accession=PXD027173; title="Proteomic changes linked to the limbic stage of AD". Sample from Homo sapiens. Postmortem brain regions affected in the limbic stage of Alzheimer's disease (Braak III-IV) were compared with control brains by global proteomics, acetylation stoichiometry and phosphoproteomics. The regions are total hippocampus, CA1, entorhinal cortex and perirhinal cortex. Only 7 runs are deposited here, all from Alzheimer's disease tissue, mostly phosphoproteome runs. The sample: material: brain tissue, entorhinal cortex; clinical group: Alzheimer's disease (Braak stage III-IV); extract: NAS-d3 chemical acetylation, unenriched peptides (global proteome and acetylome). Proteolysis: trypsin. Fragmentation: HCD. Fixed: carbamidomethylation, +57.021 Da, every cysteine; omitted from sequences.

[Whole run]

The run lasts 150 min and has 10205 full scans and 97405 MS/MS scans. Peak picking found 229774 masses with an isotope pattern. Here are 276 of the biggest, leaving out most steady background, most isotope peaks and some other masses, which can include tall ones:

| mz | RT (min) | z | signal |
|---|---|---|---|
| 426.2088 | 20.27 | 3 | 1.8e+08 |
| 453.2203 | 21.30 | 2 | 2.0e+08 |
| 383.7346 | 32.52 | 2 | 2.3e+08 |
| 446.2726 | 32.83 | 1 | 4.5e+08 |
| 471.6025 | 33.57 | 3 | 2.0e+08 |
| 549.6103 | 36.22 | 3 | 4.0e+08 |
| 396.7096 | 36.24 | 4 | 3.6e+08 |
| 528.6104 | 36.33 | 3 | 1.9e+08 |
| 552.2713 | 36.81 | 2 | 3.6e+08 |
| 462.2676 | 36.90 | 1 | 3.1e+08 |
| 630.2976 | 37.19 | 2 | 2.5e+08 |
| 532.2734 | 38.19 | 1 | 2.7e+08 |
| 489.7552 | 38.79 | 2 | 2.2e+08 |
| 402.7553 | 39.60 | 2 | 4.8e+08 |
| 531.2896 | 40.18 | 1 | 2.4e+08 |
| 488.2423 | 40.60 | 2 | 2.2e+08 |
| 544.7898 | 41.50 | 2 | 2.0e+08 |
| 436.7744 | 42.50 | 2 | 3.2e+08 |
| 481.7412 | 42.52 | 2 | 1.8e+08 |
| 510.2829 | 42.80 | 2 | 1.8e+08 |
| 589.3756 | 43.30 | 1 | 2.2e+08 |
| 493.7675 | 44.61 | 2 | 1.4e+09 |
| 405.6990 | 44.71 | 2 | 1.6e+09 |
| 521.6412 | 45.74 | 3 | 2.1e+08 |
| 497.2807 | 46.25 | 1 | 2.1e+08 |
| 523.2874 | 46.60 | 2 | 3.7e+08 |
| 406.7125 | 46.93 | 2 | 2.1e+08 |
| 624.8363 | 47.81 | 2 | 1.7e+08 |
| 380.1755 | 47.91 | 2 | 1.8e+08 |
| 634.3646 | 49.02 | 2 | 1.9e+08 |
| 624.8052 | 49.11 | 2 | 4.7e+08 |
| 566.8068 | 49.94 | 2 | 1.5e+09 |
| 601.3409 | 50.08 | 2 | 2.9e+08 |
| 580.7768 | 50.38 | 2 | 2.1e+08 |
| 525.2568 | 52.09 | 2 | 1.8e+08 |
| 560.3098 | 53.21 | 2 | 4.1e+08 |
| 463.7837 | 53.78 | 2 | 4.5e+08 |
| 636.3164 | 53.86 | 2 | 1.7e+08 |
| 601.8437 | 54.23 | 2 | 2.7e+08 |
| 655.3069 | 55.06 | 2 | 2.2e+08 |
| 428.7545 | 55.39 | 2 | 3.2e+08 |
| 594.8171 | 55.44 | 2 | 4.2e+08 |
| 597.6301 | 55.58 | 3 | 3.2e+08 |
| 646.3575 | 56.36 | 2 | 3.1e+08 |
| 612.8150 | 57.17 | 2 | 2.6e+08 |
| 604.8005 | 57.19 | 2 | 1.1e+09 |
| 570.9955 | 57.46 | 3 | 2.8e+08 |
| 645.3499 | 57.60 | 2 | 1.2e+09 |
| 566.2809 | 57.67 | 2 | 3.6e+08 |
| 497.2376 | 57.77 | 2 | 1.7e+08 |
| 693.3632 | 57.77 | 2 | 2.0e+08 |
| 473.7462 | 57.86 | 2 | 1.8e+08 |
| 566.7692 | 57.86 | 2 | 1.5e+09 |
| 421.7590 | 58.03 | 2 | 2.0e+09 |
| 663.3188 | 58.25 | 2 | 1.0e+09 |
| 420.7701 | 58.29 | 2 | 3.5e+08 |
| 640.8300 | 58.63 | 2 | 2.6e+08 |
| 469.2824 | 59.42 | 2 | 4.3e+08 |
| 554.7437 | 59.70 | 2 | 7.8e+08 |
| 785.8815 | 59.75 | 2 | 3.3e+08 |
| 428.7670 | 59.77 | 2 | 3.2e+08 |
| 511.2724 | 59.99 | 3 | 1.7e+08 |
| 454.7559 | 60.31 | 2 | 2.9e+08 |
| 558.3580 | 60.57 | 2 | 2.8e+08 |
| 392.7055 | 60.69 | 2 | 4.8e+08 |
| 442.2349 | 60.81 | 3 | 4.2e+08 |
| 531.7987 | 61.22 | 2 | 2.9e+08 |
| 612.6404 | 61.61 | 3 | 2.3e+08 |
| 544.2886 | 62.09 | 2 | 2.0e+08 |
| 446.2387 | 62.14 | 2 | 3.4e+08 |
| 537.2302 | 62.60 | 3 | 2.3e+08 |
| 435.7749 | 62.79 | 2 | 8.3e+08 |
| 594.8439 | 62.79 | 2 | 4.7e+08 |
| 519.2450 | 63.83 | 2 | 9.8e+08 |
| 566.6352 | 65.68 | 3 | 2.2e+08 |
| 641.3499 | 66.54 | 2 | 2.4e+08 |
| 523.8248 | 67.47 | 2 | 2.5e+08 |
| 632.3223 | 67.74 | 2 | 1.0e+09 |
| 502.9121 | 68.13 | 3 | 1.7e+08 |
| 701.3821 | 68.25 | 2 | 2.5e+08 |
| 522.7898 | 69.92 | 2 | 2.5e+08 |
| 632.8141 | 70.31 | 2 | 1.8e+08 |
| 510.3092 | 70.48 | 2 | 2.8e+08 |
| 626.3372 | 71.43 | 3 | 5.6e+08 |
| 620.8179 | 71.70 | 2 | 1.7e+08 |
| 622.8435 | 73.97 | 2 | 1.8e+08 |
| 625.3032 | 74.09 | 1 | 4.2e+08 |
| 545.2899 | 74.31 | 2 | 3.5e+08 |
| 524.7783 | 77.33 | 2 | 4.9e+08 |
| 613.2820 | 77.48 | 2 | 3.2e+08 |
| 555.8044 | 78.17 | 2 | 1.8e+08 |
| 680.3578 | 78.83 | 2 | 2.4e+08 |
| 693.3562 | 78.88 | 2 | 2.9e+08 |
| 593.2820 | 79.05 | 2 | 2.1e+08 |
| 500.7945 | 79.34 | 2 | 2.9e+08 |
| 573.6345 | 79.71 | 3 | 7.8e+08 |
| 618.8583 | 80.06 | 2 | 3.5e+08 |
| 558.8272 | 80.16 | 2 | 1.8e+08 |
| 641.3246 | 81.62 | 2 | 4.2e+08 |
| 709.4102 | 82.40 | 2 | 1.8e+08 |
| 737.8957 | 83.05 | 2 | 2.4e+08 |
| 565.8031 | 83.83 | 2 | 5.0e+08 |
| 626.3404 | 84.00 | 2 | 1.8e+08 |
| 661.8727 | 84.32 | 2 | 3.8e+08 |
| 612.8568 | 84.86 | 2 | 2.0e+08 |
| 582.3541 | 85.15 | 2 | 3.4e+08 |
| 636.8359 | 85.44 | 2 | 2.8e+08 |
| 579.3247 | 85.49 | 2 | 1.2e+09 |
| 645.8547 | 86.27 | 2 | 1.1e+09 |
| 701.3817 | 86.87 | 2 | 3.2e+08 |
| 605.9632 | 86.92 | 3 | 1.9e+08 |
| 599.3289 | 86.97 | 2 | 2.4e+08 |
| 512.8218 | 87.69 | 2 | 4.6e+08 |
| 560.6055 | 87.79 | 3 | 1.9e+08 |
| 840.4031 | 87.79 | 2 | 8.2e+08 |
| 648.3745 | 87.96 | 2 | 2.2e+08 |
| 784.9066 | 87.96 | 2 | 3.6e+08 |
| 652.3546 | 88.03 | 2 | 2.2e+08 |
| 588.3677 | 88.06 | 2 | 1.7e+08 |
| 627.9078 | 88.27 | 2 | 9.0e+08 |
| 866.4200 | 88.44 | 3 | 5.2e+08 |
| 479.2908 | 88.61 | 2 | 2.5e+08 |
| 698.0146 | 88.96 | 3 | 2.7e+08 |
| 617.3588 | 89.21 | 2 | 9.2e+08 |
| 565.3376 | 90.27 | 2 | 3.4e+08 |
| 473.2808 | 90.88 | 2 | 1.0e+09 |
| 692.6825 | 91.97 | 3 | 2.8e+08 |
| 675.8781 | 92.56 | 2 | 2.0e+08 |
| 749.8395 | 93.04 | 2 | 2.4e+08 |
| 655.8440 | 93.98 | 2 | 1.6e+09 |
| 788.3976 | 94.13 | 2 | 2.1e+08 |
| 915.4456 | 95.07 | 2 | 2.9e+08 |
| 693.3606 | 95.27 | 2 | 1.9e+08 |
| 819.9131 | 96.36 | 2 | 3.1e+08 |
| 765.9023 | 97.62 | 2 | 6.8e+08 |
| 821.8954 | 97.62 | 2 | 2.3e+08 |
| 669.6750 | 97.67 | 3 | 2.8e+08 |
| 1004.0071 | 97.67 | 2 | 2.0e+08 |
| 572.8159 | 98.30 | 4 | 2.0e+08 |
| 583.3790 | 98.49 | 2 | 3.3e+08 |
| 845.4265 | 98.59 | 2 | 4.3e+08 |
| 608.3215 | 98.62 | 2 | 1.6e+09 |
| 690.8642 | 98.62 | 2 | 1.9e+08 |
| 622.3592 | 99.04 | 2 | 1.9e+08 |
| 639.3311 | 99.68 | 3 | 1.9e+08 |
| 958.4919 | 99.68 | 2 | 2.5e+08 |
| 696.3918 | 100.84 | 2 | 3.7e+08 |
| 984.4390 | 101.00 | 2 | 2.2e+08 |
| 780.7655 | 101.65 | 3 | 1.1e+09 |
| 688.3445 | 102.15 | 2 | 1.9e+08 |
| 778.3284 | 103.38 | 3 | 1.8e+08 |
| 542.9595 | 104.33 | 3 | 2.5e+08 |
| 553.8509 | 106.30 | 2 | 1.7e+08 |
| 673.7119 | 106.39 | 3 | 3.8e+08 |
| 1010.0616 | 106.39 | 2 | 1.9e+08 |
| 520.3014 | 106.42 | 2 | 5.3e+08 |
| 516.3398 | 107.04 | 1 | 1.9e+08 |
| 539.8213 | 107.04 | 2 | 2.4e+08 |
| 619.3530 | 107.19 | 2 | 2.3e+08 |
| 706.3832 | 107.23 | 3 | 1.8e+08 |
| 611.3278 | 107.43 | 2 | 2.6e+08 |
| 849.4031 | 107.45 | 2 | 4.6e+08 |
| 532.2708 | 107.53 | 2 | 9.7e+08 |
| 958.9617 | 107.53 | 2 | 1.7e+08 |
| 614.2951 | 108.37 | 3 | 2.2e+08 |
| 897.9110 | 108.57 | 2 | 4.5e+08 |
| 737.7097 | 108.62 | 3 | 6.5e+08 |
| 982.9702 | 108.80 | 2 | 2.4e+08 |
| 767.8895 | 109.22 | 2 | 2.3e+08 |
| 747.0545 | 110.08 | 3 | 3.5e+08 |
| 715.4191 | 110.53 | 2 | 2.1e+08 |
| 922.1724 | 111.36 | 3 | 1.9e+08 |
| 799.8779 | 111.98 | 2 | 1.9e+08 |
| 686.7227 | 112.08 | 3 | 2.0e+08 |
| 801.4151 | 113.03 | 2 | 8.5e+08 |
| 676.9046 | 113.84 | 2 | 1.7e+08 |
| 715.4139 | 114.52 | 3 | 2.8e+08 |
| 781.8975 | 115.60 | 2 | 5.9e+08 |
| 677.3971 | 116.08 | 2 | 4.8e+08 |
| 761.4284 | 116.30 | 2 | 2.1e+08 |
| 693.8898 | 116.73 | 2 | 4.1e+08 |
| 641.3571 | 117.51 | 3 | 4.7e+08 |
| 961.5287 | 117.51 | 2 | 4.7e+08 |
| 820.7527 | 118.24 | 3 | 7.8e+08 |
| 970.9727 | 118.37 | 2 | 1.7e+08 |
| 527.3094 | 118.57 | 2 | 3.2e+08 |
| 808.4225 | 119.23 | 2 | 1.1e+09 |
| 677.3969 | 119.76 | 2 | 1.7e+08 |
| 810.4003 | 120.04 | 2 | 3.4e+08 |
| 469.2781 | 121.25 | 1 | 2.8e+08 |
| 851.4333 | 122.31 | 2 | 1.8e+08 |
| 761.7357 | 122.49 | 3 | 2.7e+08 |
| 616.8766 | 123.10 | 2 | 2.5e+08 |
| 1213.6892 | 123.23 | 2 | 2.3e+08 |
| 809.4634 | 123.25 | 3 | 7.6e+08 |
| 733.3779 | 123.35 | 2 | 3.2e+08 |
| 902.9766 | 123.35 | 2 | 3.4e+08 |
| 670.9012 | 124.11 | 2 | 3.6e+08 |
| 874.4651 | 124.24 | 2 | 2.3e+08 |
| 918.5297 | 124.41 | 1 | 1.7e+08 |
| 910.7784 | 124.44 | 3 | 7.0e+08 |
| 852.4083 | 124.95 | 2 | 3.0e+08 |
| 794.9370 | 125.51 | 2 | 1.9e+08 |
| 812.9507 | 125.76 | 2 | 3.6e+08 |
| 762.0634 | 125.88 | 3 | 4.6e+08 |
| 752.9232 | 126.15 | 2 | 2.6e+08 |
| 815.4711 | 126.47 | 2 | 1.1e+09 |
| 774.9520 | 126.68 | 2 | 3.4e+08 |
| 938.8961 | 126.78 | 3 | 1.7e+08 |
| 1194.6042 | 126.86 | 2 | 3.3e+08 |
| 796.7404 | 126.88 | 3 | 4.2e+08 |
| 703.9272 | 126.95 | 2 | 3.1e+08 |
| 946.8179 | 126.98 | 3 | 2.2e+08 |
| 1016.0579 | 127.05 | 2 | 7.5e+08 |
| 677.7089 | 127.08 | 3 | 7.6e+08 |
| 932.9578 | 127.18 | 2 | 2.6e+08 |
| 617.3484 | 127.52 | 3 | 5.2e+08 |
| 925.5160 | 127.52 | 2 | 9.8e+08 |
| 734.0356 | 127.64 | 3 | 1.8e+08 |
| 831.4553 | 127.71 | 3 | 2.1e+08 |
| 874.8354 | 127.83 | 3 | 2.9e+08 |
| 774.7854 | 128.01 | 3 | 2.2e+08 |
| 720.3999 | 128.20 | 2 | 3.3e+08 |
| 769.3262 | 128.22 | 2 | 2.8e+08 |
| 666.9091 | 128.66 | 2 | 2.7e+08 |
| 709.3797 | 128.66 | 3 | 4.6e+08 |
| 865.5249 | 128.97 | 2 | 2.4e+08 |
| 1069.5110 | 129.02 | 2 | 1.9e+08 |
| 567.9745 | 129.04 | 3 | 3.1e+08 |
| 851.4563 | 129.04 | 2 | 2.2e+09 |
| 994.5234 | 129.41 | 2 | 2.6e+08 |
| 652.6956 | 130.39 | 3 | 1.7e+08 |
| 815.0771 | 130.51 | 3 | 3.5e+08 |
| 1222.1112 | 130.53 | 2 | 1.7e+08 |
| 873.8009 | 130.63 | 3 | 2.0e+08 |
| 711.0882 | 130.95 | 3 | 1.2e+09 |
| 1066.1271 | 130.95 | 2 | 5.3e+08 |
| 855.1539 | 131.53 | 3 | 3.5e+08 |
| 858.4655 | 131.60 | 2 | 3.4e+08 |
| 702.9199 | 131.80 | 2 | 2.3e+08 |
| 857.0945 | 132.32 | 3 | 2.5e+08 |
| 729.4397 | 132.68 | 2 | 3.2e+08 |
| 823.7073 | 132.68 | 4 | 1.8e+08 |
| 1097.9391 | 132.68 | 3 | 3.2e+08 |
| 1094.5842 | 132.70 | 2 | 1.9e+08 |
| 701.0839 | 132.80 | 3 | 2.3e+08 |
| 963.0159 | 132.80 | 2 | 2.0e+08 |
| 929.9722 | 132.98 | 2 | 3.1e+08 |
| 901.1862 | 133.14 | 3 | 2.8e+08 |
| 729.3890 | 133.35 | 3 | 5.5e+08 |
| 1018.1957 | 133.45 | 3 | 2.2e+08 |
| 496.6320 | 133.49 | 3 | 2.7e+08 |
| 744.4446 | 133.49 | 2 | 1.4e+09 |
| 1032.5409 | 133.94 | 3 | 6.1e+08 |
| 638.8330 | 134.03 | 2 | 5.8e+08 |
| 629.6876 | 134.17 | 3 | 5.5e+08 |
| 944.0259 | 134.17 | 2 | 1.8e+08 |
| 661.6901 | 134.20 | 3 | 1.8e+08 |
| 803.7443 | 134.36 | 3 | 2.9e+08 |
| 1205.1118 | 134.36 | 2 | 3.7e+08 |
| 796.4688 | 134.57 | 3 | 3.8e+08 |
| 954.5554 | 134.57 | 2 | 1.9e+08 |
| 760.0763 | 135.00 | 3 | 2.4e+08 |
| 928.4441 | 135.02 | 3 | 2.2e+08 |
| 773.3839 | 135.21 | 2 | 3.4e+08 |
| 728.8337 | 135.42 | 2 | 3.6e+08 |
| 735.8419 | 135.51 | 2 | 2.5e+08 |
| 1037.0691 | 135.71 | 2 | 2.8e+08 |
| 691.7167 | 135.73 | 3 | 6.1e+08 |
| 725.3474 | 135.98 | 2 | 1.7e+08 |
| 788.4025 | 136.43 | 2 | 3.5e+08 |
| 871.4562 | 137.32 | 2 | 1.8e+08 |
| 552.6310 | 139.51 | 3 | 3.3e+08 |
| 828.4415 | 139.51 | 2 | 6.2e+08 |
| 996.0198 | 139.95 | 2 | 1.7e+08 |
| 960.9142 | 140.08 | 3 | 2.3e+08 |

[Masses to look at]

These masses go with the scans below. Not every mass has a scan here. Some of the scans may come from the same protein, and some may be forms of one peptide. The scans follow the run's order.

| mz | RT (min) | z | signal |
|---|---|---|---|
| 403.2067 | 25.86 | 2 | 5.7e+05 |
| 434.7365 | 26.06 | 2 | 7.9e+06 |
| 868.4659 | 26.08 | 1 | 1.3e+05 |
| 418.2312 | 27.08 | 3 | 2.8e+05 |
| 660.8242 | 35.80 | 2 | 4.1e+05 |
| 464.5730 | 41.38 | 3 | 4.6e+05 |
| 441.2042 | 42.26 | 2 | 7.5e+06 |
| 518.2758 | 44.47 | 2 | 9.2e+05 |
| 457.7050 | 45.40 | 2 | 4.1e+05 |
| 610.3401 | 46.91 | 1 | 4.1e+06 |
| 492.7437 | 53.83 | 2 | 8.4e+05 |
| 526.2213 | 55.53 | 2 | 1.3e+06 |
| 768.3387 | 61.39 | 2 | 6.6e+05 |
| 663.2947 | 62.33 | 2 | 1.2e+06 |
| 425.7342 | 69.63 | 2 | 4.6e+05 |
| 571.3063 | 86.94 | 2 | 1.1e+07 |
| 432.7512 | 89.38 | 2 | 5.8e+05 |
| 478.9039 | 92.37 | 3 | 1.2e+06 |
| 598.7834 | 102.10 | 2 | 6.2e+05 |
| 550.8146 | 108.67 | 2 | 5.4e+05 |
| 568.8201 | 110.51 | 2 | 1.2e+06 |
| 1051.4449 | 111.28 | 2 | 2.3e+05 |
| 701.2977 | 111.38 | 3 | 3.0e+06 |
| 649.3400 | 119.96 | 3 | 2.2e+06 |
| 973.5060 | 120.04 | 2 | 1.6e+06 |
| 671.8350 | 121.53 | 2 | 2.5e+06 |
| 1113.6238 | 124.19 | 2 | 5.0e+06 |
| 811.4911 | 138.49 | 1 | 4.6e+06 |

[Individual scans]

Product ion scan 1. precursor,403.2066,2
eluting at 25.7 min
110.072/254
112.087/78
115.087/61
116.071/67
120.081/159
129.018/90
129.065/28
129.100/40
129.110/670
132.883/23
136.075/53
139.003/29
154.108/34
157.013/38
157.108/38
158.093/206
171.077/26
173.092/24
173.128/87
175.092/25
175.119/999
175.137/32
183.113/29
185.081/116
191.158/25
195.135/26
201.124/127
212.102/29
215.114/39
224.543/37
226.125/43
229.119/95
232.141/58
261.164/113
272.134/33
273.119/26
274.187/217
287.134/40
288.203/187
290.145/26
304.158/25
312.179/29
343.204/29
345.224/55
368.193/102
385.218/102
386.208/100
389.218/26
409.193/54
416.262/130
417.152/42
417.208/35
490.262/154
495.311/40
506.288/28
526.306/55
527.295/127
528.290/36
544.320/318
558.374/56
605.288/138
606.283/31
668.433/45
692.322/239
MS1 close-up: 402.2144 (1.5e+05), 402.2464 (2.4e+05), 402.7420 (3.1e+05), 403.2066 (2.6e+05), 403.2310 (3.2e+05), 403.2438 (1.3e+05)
Putative peptide: LSDTVDR (confidence 99%)
Source protein: Liprin-alpha-4 (PPFIA4, O75335) (or a close relative)
Fragment assignments: 175.12 [y1+]; 692.32 [y6+]; 158.09 [y1-NH3+]; 490.26 [y4+]; 605.29 [y5+]; 201.12 [b2+]; 173.13 [a2+]; 112.09 [imm(R-NH3)]; 157.11 [y1-H2O+]; 272.13 [y2-H2O+]; 183.11 [b2-H2O+]; 389.22 [y3+]; 290.15 [y2+]; 273.12 [y2-NH3+]

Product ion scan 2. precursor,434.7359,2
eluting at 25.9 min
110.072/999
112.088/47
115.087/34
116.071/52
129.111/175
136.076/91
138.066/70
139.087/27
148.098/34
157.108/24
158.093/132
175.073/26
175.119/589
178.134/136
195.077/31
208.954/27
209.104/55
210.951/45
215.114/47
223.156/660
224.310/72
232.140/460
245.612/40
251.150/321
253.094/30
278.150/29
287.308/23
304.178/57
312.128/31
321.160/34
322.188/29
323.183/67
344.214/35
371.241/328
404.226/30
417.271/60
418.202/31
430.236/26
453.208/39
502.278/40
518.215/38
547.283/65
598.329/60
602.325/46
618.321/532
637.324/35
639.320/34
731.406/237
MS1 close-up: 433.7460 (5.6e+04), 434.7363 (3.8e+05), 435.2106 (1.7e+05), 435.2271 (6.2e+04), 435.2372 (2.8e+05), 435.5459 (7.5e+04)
Putative peptide: HIASIDGR (confidence 98%)
Source protein: Mitochondrial carrier homolog 2 (MTCH2, Q9Y6C9)
Fragment assignments: 110.07 [imm(H)]; 223.16 [a2+]; 175.12 [y1+]; 618.32 [y6+]; 232.14 [y2+]; 251.15 [b2+]; 731.41 [y7+]; 158.09 [y1-NH3+]; 547.28 [y5+]; 304.18 [b3-H2O+]; 215.11 [y2-NH3+]; 112.09 [imm(R-NH3)]; 637.32 [b6+]; 322.19 [b3+]; 157.11 [y1-H2O+]

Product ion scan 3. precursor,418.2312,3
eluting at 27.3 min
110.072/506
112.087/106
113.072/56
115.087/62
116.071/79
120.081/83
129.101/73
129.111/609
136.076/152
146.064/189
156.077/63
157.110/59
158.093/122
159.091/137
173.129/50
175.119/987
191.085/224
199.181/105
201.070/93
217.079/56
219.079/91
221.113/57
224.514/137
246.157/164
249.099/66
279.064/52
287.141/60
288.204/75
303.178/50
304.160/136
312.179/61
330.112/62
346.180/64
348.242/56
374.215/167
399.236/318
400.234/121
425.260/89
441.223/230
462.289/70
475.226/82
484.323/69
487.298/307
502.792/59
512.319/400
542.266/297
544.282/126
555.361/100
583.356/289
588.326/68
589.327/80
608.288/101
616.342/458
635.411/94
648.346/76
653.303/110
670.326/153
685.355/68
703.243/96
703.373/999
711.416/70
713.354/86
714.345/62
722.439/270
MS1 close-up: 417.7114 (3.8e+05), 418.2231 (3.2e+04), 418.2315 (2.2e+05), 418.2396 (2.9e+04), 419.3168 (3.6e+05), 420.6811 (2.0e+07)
Putative peptide: RLELAQTHER (confidence 99%)
Source protein: Isoform 1 of KN motif and ankyrin repeat domain-containing protein 3 (KANK3, Q6NY19-1) (or a close relative)
Fragment assignments: 175.12 [y1+]; 110.07 [imm(H)]; 512.32 [b4+]; 399.24 [b3+]; 542.27 [y4+]; 583.36 [b5+]; 441.22 [y3+]; 670.33 [y5+]; 304.16 [y2+]; 158.09 [y1-NH3+]; 653.30 [y5-NH3+]; 112.09 [imm(R-NH3)]; 555.36 [a5+]; 711.42 [b6+]; 484.32 [a4+]; 157.11 [y1-H2O+]; 221.11 [y3++]

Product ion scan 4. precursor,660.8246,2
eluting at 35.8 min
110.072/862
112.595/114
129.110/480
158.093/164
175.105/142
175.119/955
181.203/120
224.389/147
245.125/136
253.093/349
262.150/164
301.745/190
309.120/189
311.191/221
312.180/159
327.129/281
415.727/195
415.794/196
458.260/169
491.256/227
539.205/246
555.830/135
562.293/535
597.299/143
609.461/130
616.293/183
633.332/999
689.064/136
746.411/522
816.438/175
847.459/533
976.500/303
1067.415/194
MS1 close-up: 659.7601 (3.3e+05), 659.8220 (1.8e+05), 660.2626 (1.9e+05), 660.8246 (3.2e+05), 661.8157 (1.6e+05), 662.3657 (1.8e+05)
Putative peptide: ESQETLAATQSR (confidence 99%)
Source protein: Liprin-alpha-4 (PPFIA4, O75335)
Fragment assignments: 633.33 [y6+]; 175.12 [y1+]; 562.29 [y5+]; 847.46 [y8+]; 746.41 [y7+]; 976.50 [y9+]; 327.13 [b3-H2O+]; 491.26 [y4+]; 415.73 [y8-NH3++]; 158.09 [y1-NH3+]; 262.15 [y2+]; 245.13 [y2-NH3+]

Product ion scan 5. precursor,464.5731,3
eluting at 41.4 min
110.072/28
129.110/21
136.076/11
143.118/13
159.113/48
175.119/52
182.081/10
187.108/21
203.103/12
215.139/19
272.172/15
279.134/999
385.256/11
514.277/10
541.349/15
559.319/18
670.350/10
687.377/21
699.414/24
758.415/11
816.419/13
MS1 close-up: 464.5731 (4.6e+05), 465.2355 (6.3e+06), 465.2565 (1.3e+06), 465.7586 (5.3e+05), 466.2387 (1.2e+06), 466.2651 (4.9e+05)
Putative peptide: PGNTGSQDHILPR (confidence 70%); anything else (confidence 30%)
Source protein: Phospholipase DDHD1 (DDHD1, Q8NEL9), if the peptide is right
Fragment assignments: 175.12 [y1+]; 110.07 [imm(H)]; 272.17 [y2+]; 385.26 [y3+]

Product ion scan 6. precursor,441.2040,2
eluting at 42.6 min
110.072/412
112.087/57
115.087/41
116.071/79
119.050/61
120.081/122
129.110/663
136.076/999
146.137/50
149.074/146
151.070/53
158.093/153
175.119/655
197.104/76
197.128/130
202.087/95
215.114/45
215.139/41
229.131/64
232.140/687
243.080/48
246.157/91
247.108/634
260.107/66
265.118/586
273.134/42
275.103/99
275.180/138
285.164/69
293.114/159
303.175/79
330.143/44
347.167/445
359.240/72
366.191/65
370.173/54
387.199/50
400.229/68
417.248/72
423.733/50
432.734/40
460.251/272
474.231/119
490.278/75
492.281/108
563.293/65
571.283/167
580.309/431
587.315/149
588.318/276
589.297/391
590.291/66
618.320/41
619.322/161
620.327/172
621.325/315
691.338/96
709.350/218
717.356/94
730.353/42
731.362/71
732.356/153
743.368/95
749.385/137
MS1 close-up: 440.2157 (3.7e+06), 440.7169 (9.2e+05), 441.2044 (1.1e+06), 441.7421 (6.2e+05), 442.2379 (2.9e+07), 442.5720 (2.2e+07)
Putative peptide: EYEIDGR (confidence 99%)
Source protein: Disks large homolog 4 (DLG4, P78352)
Fragment assignments: 136.08 [imm(Y)]; 232.14 [y2+]; 175.12 [y1+]; 265.12 [a2+]; 347.17 [y3+]; 589.30 [y5+]; 460.25 [y4+]; 571.28 [y5-H2O+]; 293.11 [b2+]; 158.09 [y1-NH3+]; 275.10 [b2-H2O+]; 112.09 [imm(R-NH3)]; 215.11 [y2-NH3+]; 330.14 [y3-NH3+]

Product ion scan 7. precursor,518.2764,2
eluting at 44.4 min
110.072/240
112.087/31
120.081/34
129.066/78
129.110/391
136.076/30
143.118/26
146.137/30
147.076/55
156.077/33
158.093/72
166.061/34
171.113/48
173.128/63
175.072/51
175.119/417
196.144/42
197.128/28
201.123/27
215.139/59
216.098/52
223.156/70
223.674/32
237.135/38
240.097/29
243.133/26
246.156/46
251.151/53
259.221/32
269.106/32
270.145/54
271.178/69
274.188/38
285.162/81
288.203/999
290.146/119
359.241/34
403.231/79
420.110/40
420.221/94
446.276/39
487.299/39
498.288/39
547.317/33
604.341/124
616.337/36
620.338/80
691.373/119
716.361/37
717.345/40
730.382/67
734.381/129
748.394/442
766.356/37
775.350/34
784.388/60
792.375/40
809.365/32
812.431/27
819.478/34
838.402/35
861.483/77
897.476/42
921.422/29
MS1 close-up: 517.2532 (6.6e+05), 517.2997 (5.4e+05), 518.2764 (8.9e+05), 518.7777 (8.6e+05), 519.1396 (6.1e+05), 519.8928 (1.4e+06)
Putative peptide: SSLGSGTASLR (confidence 98%)
Source protein: Disks large homolog 4 (DLG4, P78352)
Fragment assignments: 288.20 [y2+]; 748.39 [y8+]; 175.12 [y1+]; 604.34 [y6+]; 691.37 [y7+]; 861.48 [y9+]; 158.09 [y1-NH3+]; 271.18 [y2-NH3+]; 730.38 [y8-H2O+]; 173.13 [int SL-CO]; 147.08 [a2+]; 270.15 [b3-H2O+]; 175.07 [b2+]; 171.11 [int LG]; 446.28 [y4+]; 547.32 [y5+]; 112.09 [imm(R-NH3)]; 201.12 [int SL]; 143.12 [int LG-CO]

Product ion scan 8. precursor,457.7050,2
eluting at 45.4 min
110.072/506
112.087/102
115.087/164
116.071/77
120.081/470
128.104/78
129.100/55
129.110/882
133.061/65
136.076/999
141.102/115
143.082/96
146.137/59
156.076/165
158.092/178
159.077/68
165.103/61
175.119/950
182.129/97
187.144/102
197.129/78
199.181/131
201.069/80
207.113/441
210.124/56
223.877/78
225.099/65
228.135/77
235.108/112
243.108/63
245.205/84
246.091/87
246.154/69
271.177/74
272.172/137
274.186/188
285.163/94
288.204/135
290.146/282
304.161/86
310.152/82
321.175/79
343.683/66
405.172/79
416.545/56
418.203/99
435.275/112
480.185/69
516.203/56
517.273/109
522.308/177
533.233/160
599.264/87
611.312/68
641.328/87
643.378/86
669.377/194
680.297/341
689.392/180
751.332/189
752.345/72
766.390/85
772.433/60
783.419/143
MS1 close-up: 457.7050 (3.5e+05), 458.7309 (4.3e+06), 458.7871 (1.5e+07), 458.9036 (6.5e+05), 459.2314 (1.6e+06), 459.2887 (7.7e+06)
Putative peptide: YAFQDDR (confidence 99%)
Source protein: Rho-associated protein kinase 2 (ROCK2, O75116) (or a close relative)
Fragment assignments: 136.08 [imm(Y)]; 175.12 [y1+]; 120.08 [imm(F)]; 207.11 [a2+]; 680.30 [y5+]; 290.15 [y2+]; 751.33 [y6+]; 158.09 [y1-NH3+]; 533.23 [y4+]; 235.11 [b2+]; 112.09 [imm(R-NH3)]; 405.17 [y3+]; 516.20 [y4-NH3+]

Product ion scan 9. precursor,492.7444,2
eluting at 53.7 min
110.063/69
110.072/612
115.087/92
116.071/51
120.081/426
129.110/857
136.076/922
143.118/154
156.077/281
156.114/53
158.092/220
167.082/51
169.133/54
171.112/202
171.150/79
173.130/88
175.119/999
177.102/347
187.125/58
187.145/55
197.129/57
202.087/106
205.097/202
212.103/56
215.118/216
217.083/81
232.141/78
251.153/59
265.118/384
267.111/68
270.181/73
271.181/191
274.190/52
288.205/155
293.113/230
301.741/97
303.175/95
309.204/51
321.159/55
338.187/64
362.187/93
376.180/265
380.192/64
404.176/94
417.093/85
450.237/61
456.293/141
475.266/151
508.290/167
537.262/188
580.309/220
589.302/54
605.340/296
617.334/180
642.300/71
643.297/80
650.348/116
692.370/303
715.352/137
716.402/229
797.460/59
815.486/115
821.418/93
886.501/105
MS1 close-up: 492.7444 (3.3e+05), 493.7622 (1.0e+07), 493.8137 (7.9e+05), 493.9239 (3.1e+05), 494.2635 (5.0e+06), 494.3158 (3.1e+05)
Putative peptide: YESPGIYR (confidence 99%)
Source protein: VPS10 domain-containing receptor SorCS2 (SORCS2, Q96PQ0)
Fragment assignments: 175.12 [y1+]; 136.08 [imm(Y)]; 265.12 [a2+]; 692.37 [y6+]; 605.34 [y5+]; 293.11 [b2+]; 158.09 [y1-NH3+]; 508.29 [y4+]; 303.18 [y5++]; 821.42 [y7+]; 338.19 [y2+]; 321.16 [y2-NH3+]

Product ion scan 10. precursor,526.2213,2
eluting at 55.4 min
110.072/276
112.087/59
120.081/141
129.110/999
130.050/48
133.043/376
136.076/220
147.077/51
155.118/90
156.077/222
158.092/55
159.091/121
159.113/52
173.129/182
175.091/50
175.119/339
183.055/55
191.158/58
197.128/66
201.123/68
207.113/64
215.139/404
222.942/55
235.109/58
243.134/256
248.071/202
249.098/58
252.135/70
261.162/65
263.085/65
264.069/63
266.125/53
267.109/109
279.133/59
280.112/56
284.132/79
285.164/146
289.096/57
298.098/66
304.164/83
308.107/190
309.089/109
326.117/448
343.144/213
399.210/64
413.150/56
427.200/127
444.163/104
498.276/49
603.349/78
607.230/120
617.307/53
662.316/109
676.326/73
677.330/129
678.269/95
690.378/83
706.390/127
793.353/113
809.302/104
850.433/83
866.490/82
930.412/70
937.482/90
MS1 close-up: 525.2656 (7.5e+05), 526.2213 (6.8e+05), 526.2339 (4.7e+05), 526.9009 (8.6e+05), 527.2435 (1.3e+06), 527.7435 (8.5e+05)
Putative peptide: LEMAYCQH (confidence 99%)
Source protein: 2-oxoglutarate dehydrogenase complex component E1 (OGDH, Q02218)
Fragment assignments: 215.14 [a2+]; 133.04 [imm(C(cam))]; 110.07 [imm(H)]; 243.13 [b2+]; 156.08 [y1+]; 136.08 [imm(Y)]; 427.20 [b4-H2O+]; 607.23 [y4+]; 267.11 [y2-NH3+]; 809.30 [y6+]; 444.16 [y3+]; 678.27 [y5+]; 284.13 [y2+]; 266.13 [y2-H2O+]

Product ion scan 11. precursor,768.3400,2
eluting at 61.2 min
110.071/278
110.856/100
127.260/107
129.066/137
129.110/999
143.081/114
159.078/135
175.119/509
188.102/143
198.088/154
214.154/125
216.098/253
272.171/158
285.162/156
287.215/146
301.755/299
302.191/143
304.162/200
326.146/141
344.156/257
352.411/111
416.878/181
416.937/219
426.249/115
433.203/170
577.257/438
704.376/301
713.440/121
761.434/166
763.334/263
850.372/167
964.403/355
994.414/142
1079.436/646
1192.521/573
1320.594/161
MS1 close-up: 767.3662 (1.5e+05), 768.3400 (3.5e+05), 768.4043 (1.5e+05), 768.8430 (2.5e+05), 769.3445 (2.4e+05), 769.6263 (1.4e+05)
Putative peptide: NTQIDNSWGSEER (confidence 99%)
Source protein: Galectin-9 (LGALS9, O00182)
Fragment assignments: 1079.44 [y9+]; 1192.52 [y10+]; 175.12 [y1+]; 577.26 [y5+]; 964.40 [y8+]; 763.33 [y6+]; 344.16 [b3+]; 216.10 [b2+]; 304.16 [y2+]; 433.20 [y3+]; 850.37 [y7+]; 198.09 [b2-H2O+]; 188.10 [a2+]; 326.15 [b3-H2O+]

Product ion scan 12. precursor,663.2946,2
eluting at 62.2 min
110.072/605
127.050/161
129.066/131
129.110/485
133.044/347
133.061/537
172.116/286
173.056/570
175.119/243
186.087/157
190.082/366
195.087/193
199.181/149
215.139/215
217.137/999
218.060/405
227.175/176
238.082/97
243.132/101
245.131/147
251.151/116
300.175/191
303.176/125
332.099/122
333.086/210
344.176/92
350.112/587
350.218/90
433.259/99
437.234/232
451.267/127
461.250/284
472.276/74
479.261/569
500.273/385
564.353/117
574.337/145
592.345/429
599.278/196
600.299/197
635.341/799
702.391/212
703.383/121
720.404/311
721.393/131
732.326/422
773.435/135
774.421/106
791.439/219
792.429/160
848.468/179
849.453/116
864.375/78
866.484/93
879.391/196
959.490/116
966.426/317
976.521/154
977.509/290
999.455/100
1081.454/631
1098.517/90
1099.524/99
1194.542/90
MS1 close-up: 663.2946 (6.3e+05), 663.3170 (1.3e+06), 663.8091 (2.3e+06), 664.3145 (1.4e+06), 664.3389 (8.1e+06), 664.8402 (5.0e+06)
Putative peptide: MIDSFGNEEQR (confidence 99%)
Source protein: Isobutyryl-CoA dehydrogenase, mitochondrial (ACAD8, Q9UKU7)
Fragment assignments: 217.14 [a2+]; 1081.45 [y9+]; 732.33 [y6+]; 966.43 [y8+]; 175.12 [y1+]; 879.39 [y7+]; 245.13 [b2+]; 303.18 [y2+]; 1194.54 [y10+]

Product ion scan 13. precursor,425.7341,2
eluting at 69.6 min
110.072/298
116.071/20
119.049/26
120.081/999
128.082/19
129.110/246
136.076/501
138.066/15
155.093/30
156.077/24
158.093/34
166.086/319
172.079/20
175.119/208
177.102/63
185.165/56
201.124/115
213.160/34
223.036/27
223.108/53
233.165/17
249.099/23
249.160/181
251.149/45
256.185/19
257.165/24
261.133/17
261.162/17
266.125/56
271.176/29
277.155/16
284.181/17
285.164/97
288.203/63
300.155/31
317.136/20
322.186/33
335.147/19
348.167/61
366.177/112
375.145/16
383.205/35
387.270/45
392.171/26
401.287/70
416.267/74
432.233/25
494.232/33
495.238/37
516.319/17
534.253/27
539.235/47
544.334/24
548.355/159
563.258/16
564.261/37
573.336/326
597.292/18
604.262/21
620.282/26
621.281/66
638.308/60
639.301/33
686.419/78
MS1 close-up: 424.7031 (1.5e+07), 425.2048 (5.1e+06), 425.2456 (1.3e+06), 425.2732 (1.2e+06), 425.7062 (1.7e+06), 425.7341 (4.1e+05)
Putative peptide: VLVFGCR (confidence 80%); anything else (confidence 20%)
Source protein: Nitric oxide synthase 1 (NOS1, P29475), if the peptide is right
Fragment assignments: 120.08 [imm(F)]; 175.12 [y1+]; 621.28 [y5-NH3+]; 638.31 [y5+]; 185.17 [a2+]; 539.24 [y4+]; 158.09 [y1-NH3+]; 213.16 [b2+]; 392.17 [y3+]; 317.14 [y2-H2O+]; 335.15 [y2+]; 516.32 [b5+]; 375.15 [y3-NH3+]

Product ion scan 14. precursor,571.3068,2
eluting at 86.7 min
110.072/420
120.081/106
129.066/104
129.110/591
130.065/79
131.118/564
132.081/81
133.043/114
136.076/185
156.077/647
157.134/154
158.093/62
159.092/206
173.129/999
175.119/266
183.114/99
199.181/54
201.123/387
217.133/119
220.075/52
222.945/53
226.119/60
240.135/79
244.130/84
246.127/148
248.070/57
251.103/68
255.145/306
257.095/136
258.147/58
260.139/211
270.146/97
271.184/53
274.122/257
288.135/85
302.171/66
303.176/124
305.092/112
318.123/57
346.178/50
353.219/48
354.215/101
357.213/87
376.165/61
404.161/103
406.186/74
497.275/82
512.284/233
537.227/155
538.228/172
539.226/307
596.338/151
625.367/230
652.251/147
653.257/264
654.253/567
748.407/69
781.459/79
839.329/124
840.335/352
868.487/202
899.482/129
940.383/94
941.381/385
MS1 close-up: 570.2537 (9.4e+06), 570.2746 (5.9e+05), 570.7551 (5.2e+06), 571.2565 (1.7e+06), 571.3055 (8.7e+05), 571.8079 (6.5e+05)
Putative peptide: LCSGVLGTVVH (confidence 99%)
Source protein: Mitochondrial carrier homolog 2 (MTCH2, Q9Y6C9)
Fragment assignments: 156.08 [y1+]; 110.07 [imm(H)]; 255.15 [y2+]; 274.12 [b2+]; 512.28 [y5+]; 625.37 [y6+]; 868.49 [y9+]; 246.13 [a2+]; 133.04 [imm(C(cam))]; 305.09 [int CSG]; 404.16 [int CSGV]; 354.22 [y3+]; 357.21 [int SGVL]; 244.13 [int SGV]; 240.14 [int GTV-H2O]; 781.46 [y8+]; 226.12 [int SGV-H2O]; 258.15 [int GTV]

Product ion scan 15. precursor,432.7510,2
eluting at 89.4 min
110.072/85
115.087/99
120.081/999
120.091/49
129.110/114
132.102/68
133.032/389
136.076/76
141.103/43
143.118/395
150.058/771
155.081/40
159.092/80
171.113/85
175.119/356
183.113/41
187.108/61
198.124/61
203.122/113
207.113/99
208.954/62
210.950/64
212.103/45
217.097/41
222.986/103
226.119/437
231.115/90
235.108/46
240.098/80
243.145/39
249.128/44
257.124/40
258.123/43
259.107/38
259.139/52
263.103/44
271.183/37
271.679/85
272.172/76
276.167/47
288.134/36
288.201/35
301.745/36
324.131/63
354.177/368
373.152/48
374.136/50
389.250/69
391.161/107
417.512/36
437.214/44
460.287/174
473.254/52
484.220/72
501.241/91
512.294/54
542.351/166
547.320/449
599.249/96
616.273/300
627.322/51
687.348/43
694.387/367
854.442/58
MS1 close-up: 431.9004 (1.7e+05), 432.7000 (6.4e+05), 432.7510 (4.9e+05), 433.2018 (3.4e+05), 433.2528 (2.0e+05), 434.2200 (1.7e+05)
Putative peptide: GLFSAITR (confidence 99%)
Source protein: E3 UFM1-protein ligase 1 (UFL1, O94874)
Fragment assignments: 120.08 [imm(F)]; 547.32 [y5+]; 143.12 [a2+]; 694.39 [y6+]; 175.12 [y1+]; 460.29 [y4+]; 171.11 [b2+]; 389.25 [y3+]; 259.14 [y2-NH3+]; 276.17 [y2+]

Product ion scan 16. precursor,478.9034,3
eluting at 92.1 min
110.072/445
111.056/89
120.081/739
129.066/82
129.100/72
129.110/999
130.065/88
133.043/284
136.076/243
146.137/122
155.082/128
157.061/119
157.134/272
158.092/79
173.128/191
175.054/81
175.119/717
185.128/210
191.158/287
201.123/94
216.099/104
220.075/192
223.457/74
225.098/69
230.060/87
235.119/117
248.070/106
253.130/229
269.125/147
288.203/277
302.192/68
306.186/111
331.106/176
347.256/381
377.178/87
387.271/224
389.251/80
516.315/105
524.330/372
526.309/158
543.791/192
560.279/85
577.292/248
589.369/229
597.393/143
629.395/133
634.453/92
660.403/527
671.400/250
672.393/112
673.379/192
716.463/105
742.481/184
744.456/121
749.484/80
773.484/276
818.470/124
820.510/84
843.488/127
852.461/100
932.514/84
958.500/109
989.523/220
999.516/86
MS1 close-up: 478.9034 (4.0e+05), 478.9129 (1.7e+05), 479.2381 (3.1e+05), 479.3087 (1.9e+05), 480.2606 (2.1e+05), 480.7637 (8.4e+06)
Putative peptide: CSTPGNFFHVLR (confidence 99%)
Source protein: 2-oxoglutarate dehydrogenase complex component E1 (OGDH, Q02218)
Fragment assignments: 120.08 [imm(F)]; 175.12 [y1+]; 110.07 [imm(H)]; 524.33 [y4+]; 133.04 [a1+]; 288.20 [y2+]; 671.40 [y5+]; 387.27 [y3+]; 989.52 [y8+]; 543.79 [y9++]; 220.08 [a2+]; 331.11 [b3-H2O+]; 269.13 [int PGN]; 818.47 [y6+]; 248.07 [b2+]; 230.06 [b2-H2O+]; 932.51 [y7+]; 158.09 [y1-NH3+]

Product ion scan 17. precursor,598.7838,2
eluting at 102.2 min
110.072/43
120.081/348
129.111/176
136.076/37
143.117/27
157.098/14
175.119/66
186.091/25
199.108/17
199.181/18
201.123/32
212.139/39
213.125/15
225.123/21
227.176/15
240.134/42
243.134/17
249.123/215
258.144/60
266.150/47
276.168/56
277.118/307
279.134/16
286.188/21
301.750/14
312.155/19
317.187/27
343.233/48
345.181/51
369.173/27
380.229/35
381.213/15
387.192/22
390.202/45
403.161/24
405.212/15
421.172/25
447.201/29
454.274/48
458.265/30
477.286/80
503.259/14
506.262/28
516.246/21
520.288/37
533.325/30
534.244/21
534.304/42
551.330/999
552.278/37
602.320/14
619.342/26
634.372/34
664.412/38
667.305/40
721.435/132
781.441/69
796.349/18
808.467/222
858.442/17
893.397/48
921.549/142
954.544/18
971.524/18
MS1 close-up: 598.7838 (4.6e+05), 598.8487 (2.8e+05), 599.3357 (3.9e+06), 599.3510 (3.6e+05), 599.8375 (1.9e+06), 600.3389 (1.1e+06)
Putative peptide: GVFPEN[Deamidated]FTER (confidence 95%)
Source protein: Myc box-dependent-interacting protein 1 (BIN1, O00499)
Fragment assignments: 120.08 [imm(F)]; 175.12 [y1+]; 276.17 [a3+]; 893.40 [b8+]; 667.31 [y5+]; 552.28 [y4+]; 447.20 [y7++]; 796.35 [y6+]; 405.21 [y3+]; 157.10 [b2+]

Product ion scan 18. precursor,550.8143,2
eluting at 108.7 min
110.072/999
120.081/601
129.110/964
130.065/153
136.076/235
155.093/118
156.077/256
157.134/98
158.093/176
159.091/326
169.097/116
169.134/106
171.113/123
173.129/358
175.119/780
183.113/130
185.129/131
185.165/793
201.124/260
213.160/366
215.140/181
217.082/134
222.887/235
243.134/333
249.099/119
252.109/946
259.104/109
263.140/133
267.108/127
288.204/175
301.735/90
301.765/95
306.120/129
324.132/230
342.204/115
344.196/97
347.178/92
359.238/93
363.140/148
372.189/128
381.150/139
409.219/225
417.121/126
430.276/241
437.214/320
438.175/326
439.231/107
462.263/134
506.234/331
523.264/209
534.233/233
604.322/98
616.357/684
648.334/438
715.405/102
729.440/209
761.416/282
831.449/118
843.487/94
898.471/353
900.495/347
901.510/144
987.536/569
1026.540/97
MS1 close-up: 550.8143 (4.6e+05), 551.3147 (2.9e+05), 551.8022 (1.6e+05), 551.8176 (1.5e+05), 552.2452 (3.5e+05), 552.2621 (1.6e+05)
Putative peptide: ISGNIWAALR (confidence 99%)
Source protein: PEX5-related protein (PEX5L, Q8IYB4)
Fragment assignments: 175.12 [y1+]; 616.36 [y5+]; 987.54 [y9+]; 173.13 [a2+]; 900.50 [y8+]; 159.09 [imm(W)]; 201.12 [b2+]; 430.28 [y4+]; 729.44 [y6+]; 158.09 [y1-NH3+]; 288.20 [y2+]; 183.11 [b2-H2O+]; 372.19 [b4+]; 259.10 [int SGN]; 344.20 [a4+]; 843.49 [y7+]; 359.24 [y3+]

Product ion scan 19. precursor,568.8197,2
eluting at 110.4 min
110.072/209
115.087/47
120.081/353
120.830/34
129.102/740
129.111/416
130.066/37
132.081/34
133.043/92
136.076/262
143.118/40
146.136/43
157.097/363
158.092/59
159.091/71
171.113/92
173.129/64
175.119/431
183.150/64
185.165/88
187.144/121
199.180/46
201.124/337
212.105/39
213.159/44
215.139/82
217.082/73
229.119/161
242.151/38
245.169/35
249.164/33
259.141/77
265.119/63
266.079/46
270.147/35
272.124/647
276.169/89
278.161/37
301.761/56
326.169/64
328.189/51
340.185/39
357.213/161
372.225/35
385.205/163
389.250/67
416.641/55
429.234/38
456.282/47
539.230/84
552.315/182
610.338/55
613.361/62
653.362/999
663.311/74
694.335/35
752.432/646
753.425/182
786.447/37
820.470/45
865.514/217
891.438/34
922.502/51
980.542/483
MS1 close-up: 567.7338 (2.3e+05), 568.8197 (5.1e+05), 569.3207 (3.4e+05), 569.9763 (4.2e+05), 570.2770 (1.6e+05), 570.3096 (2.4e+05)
Putative peptide: GVDLVTYITR (confidence 99%)
Source protein: V-type proton ATPase subunit C 1 (ATP6V1C1, P21283)
Fragment assignments: 653.36 [y5+]; 129.10 [a2+]; 272.12 [b3+]; 752.43 [y6+]; 980.54 [y8+]; 175.12 [y1+]; 157.10 [b2+]; 201.12 [int VT]; 136.08 [imm(Y)]; 865.51 [y7+]; 552.32 [y4+]; 385.21 [b4+]; 357.21 [a4+]; 229.12 [int DL]; 187.14 [int IT-CO]; 276.17 [y2+]; 185.17 [int LV-CO]; 215.14 [int IT]; 259.14 [y2-NH3+]; 389.25 [y3+]; 173.13 [int VT-CO]; 265.12 [int TY]; 158.09 [y1-NH3+]; 328.19 [int VDL]; 213.16 [int LV]; 429.23 [int DLVT]; 372.23 [y3-NH3+]

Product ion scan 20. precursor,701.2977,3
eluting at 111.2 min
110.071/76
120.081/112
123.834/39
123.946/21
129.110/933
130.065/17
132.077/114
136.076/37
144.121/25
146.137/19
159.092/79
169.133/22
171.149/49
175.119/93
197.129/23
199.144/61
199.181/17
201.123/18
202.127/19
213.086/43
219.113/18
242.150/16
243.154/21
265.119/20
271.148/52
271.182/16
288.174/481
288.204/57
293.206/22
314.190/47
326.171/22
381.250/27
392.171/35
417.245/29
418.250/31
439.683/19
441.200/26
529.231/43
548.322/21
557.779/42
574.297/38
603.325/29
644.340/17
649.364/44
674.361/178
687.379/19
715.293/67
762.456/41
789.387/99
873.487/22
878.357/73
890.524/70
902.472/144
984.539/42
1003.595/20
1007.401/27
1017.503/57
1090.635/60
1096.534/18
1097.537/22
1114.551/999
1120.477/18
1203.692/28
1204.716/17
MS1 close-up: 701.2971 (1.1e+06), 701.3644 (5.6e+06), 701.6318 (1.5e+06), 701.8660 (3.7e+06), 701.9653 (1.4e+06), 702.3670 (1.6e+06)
Putative peptide: CKFAEWCLEYGEHGCR (confidence 85%); anything else (confidence 15%)
Source protein: Glutathione S-transferase LANCL1 (LANCL1, O43813)
Fragment assignments: 120.08 [imm(F)]; 175.12 [y1+]; 159.09 [imm(W)]; 110.07 [imm(H)]; 878.36 [y7+]; 715.29 [y6+]; 529.23 [y4+]; 136.08 [imm(Y)]; 392.17 [y3+]; 1007.40 [y8+]; 265.12 [y4++]; 439.68 [y7++]; 1120.48 [y9+]

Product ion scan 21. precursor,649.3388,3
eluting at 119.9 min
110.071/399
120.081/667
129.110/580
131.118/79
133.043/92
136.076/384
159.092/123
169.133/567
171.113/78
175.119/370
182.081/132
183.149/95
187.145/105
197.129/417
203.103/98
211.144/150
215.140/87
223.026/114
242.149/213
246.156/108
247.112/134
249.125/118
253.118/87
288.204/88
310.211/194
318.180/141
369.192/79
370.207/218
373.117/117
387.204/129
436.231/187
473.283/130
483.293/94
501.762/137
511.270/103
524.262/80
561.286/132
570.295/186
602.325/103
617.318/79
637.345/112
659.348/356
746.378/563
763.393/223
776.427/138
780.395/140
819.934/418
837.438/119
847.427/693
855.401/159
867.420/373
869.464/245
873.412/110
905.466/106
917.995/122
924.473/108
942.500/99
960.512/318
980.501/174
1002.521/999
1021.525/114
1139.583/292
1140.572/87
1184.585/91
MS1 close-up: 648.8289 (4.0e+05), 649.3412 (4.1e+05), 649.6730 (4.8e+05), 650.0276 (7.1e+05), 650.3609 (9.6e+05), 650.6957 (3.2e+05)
Putative peptide: IQQICETILTSGENLAR (confidence 99%)
Source protein: Glutathione S-transferase LANCL1 (LANCL1, O43813)
Fragment assignments: 847.43 [y8+]; 746.38 [y7+]; 175.12 [y1+]; 659.35 [y6+]; 960.51 [y9+]; 370.21 [b3+]; 242.15 [b2+]; 855.40 [b7-H2O+]; 780.40 [y14-NH3++]; 473.28 [y4+]; 873.41 [b7+]; 246.16 [y2+]; 602.33 [y5+]; 942.50 [y9-H2O+]; 483.29 [b4+]; 133.04 [imm(C(cam))]

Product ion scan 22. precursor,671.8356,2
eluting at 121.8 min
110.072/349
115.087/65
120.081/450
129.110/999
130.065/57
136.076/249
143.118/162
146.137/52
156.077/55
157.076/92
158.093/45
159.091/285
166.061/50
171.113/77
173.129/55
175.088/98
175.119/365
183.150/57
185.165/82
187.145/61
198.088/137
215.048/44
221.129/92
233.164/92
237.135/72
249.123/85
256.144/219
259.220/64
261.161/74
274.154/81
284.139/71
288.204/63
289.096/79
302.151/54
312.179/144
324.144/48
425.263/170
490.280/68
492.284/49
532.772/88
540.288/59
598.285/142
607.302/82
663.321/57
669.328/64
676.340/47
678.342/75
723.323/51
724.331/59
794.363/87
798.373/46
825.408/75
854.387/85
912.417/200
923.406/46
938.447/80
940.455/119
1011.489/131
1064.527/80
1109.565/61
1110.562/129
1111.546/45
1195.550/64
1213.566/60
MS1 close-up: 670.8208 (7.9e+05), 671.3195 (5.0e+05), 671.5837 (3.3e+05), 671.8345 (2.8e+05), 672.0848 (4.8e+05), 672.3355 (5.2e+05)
Putative peptide: not identified

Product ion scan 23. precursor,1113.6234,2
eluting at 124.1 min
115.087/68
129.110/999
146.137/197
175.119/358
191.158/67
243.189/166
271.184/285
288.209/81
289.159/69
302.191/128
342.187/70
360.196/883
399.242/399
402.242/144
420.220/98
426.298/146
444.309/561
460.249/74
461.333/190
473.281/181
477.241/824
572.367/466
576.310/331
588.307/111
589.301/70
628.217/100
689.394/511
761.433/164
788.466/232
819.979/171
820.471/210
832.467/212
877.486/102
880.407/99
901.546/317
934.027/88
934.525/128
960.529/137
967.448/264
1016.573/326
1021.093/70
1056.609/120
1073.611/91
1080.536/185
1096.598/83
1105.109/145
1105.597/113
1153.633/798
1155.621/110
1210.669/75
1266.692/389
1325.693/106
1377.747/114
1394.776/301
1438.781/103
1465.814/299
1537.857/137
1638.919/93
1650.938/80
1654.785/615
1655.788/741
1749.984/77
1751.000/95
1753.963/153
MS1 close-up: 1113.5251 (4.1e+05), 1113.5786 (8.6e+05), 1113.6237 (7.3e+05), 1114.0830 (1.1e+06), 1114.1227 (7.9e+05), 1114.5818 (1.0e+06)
Putative peptide: unassigned

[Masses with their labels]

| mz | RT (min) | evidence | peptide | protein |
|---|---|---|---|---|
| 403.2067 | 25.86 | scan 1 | LSDTVDR | PPFIA4 (or a close relative) |
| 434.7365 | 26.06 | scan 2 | HIASIDGR | MTCH2 |
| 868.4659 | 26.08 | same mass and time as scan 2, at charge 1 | HIASIDGR | MTCH2 |
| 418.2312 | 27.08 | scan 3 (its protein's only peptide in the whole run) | RLELAQTHER | KANK3 (or a close relative) (rests on one peptide) |
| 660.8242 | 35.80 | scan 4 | ESQETLAATQSR | PPFIA4 |
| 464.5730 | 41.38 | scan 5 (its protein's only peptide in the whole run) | PGNTGSQDHILPR (uncertain) | DDHD1, if the peptide is right (rests on one peptide) |
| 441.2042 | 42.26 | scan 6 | EYEIDGR | DLG4 |
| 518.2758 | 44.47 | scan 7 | SSLGSGTASLR | DLG4 |
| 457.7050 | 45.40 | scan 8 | YAFQDDR | ROCK2 (or a close relative) |
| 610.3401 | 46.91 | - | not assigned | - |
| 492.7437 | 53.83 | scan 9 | YESPGIYR | SORCS2 |
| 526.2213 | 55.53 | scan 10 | LEMAYCQH | OGDH |
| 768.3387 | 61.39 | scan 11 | NTQIDNSWGSEER | LGALS9 |
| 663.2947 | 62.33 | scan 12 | MIDSFGNEEQR | ACAD8 |
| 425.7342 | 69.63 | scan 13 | VLVFGCR (uncertain) | NOS1, if the peptide is right |
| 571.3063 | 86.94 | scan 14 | LCSGVLGTVVH | MTCH2 |
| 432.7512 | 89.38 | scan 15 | GLFSAITR | UFL1 |
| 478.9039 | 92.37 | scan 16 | CSTPGNFFHVLR | OGDH |
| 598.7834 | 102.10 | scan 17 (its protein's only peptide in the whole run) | GVFPEN[Deamidated]FTER | BIN1 (rests on one peptide) |
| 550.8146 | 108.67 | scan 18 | ISGNIWAALR | PEX5L |
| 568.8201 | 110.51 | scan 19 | GVDLVTYITR | ATP6V1C1 |
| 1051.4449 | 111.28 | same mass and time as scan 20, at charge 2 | CKFAEWCLEYGEHGCR | LANCL1 |
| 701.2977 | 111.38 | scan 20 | CKFAEWCLEYGEHGCR | LANCL1 |
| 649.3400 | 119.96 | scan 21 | IQQICETILTSGENLAR | LANCL1 |
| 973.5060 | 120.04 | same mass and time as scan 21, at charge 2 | IQQICETILTSGENLAR | LANCL1 |
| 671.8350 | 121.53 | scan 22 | not assigned | - |
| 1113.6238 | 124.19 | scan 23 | not assigned | - |
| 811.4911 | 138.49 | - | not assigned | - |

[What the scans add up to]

- Scans 1 and 4: 2 peptides of Liprin-alpha-4 (PPFIA4, O75335). These scans cover residues 46-57 and 427-433 of its 1185 residues. 1 of the peptides could also come from a close relative.
- Scans 2 and 14: 2 peptides of Mitochondrial carrier homolog 2 (MTCH2, Q9Y6C9). These scans cover residues 60-67 and 78-88 of its 303 residues.
- Scans 6 and 7: 2 peptides of Disks large homolog 4 (DLG4, P78352). These scans cover residues 414-424 and 572-578 of its 724 residues.
- Scans 10 and 16: 2 peptides of 2-oxoglutarate dehydrogenase complex component E1 (OGDH, Q02218). These scans cover residues 210-217 and 832-843 of its 1023 residues.
- Scans 20 and 21: 2 peptides of Glutathione S-transferase LANCL1 (LANCL1, O43813). These scans cover residues 179-195 and 349-364 of its 399 residues.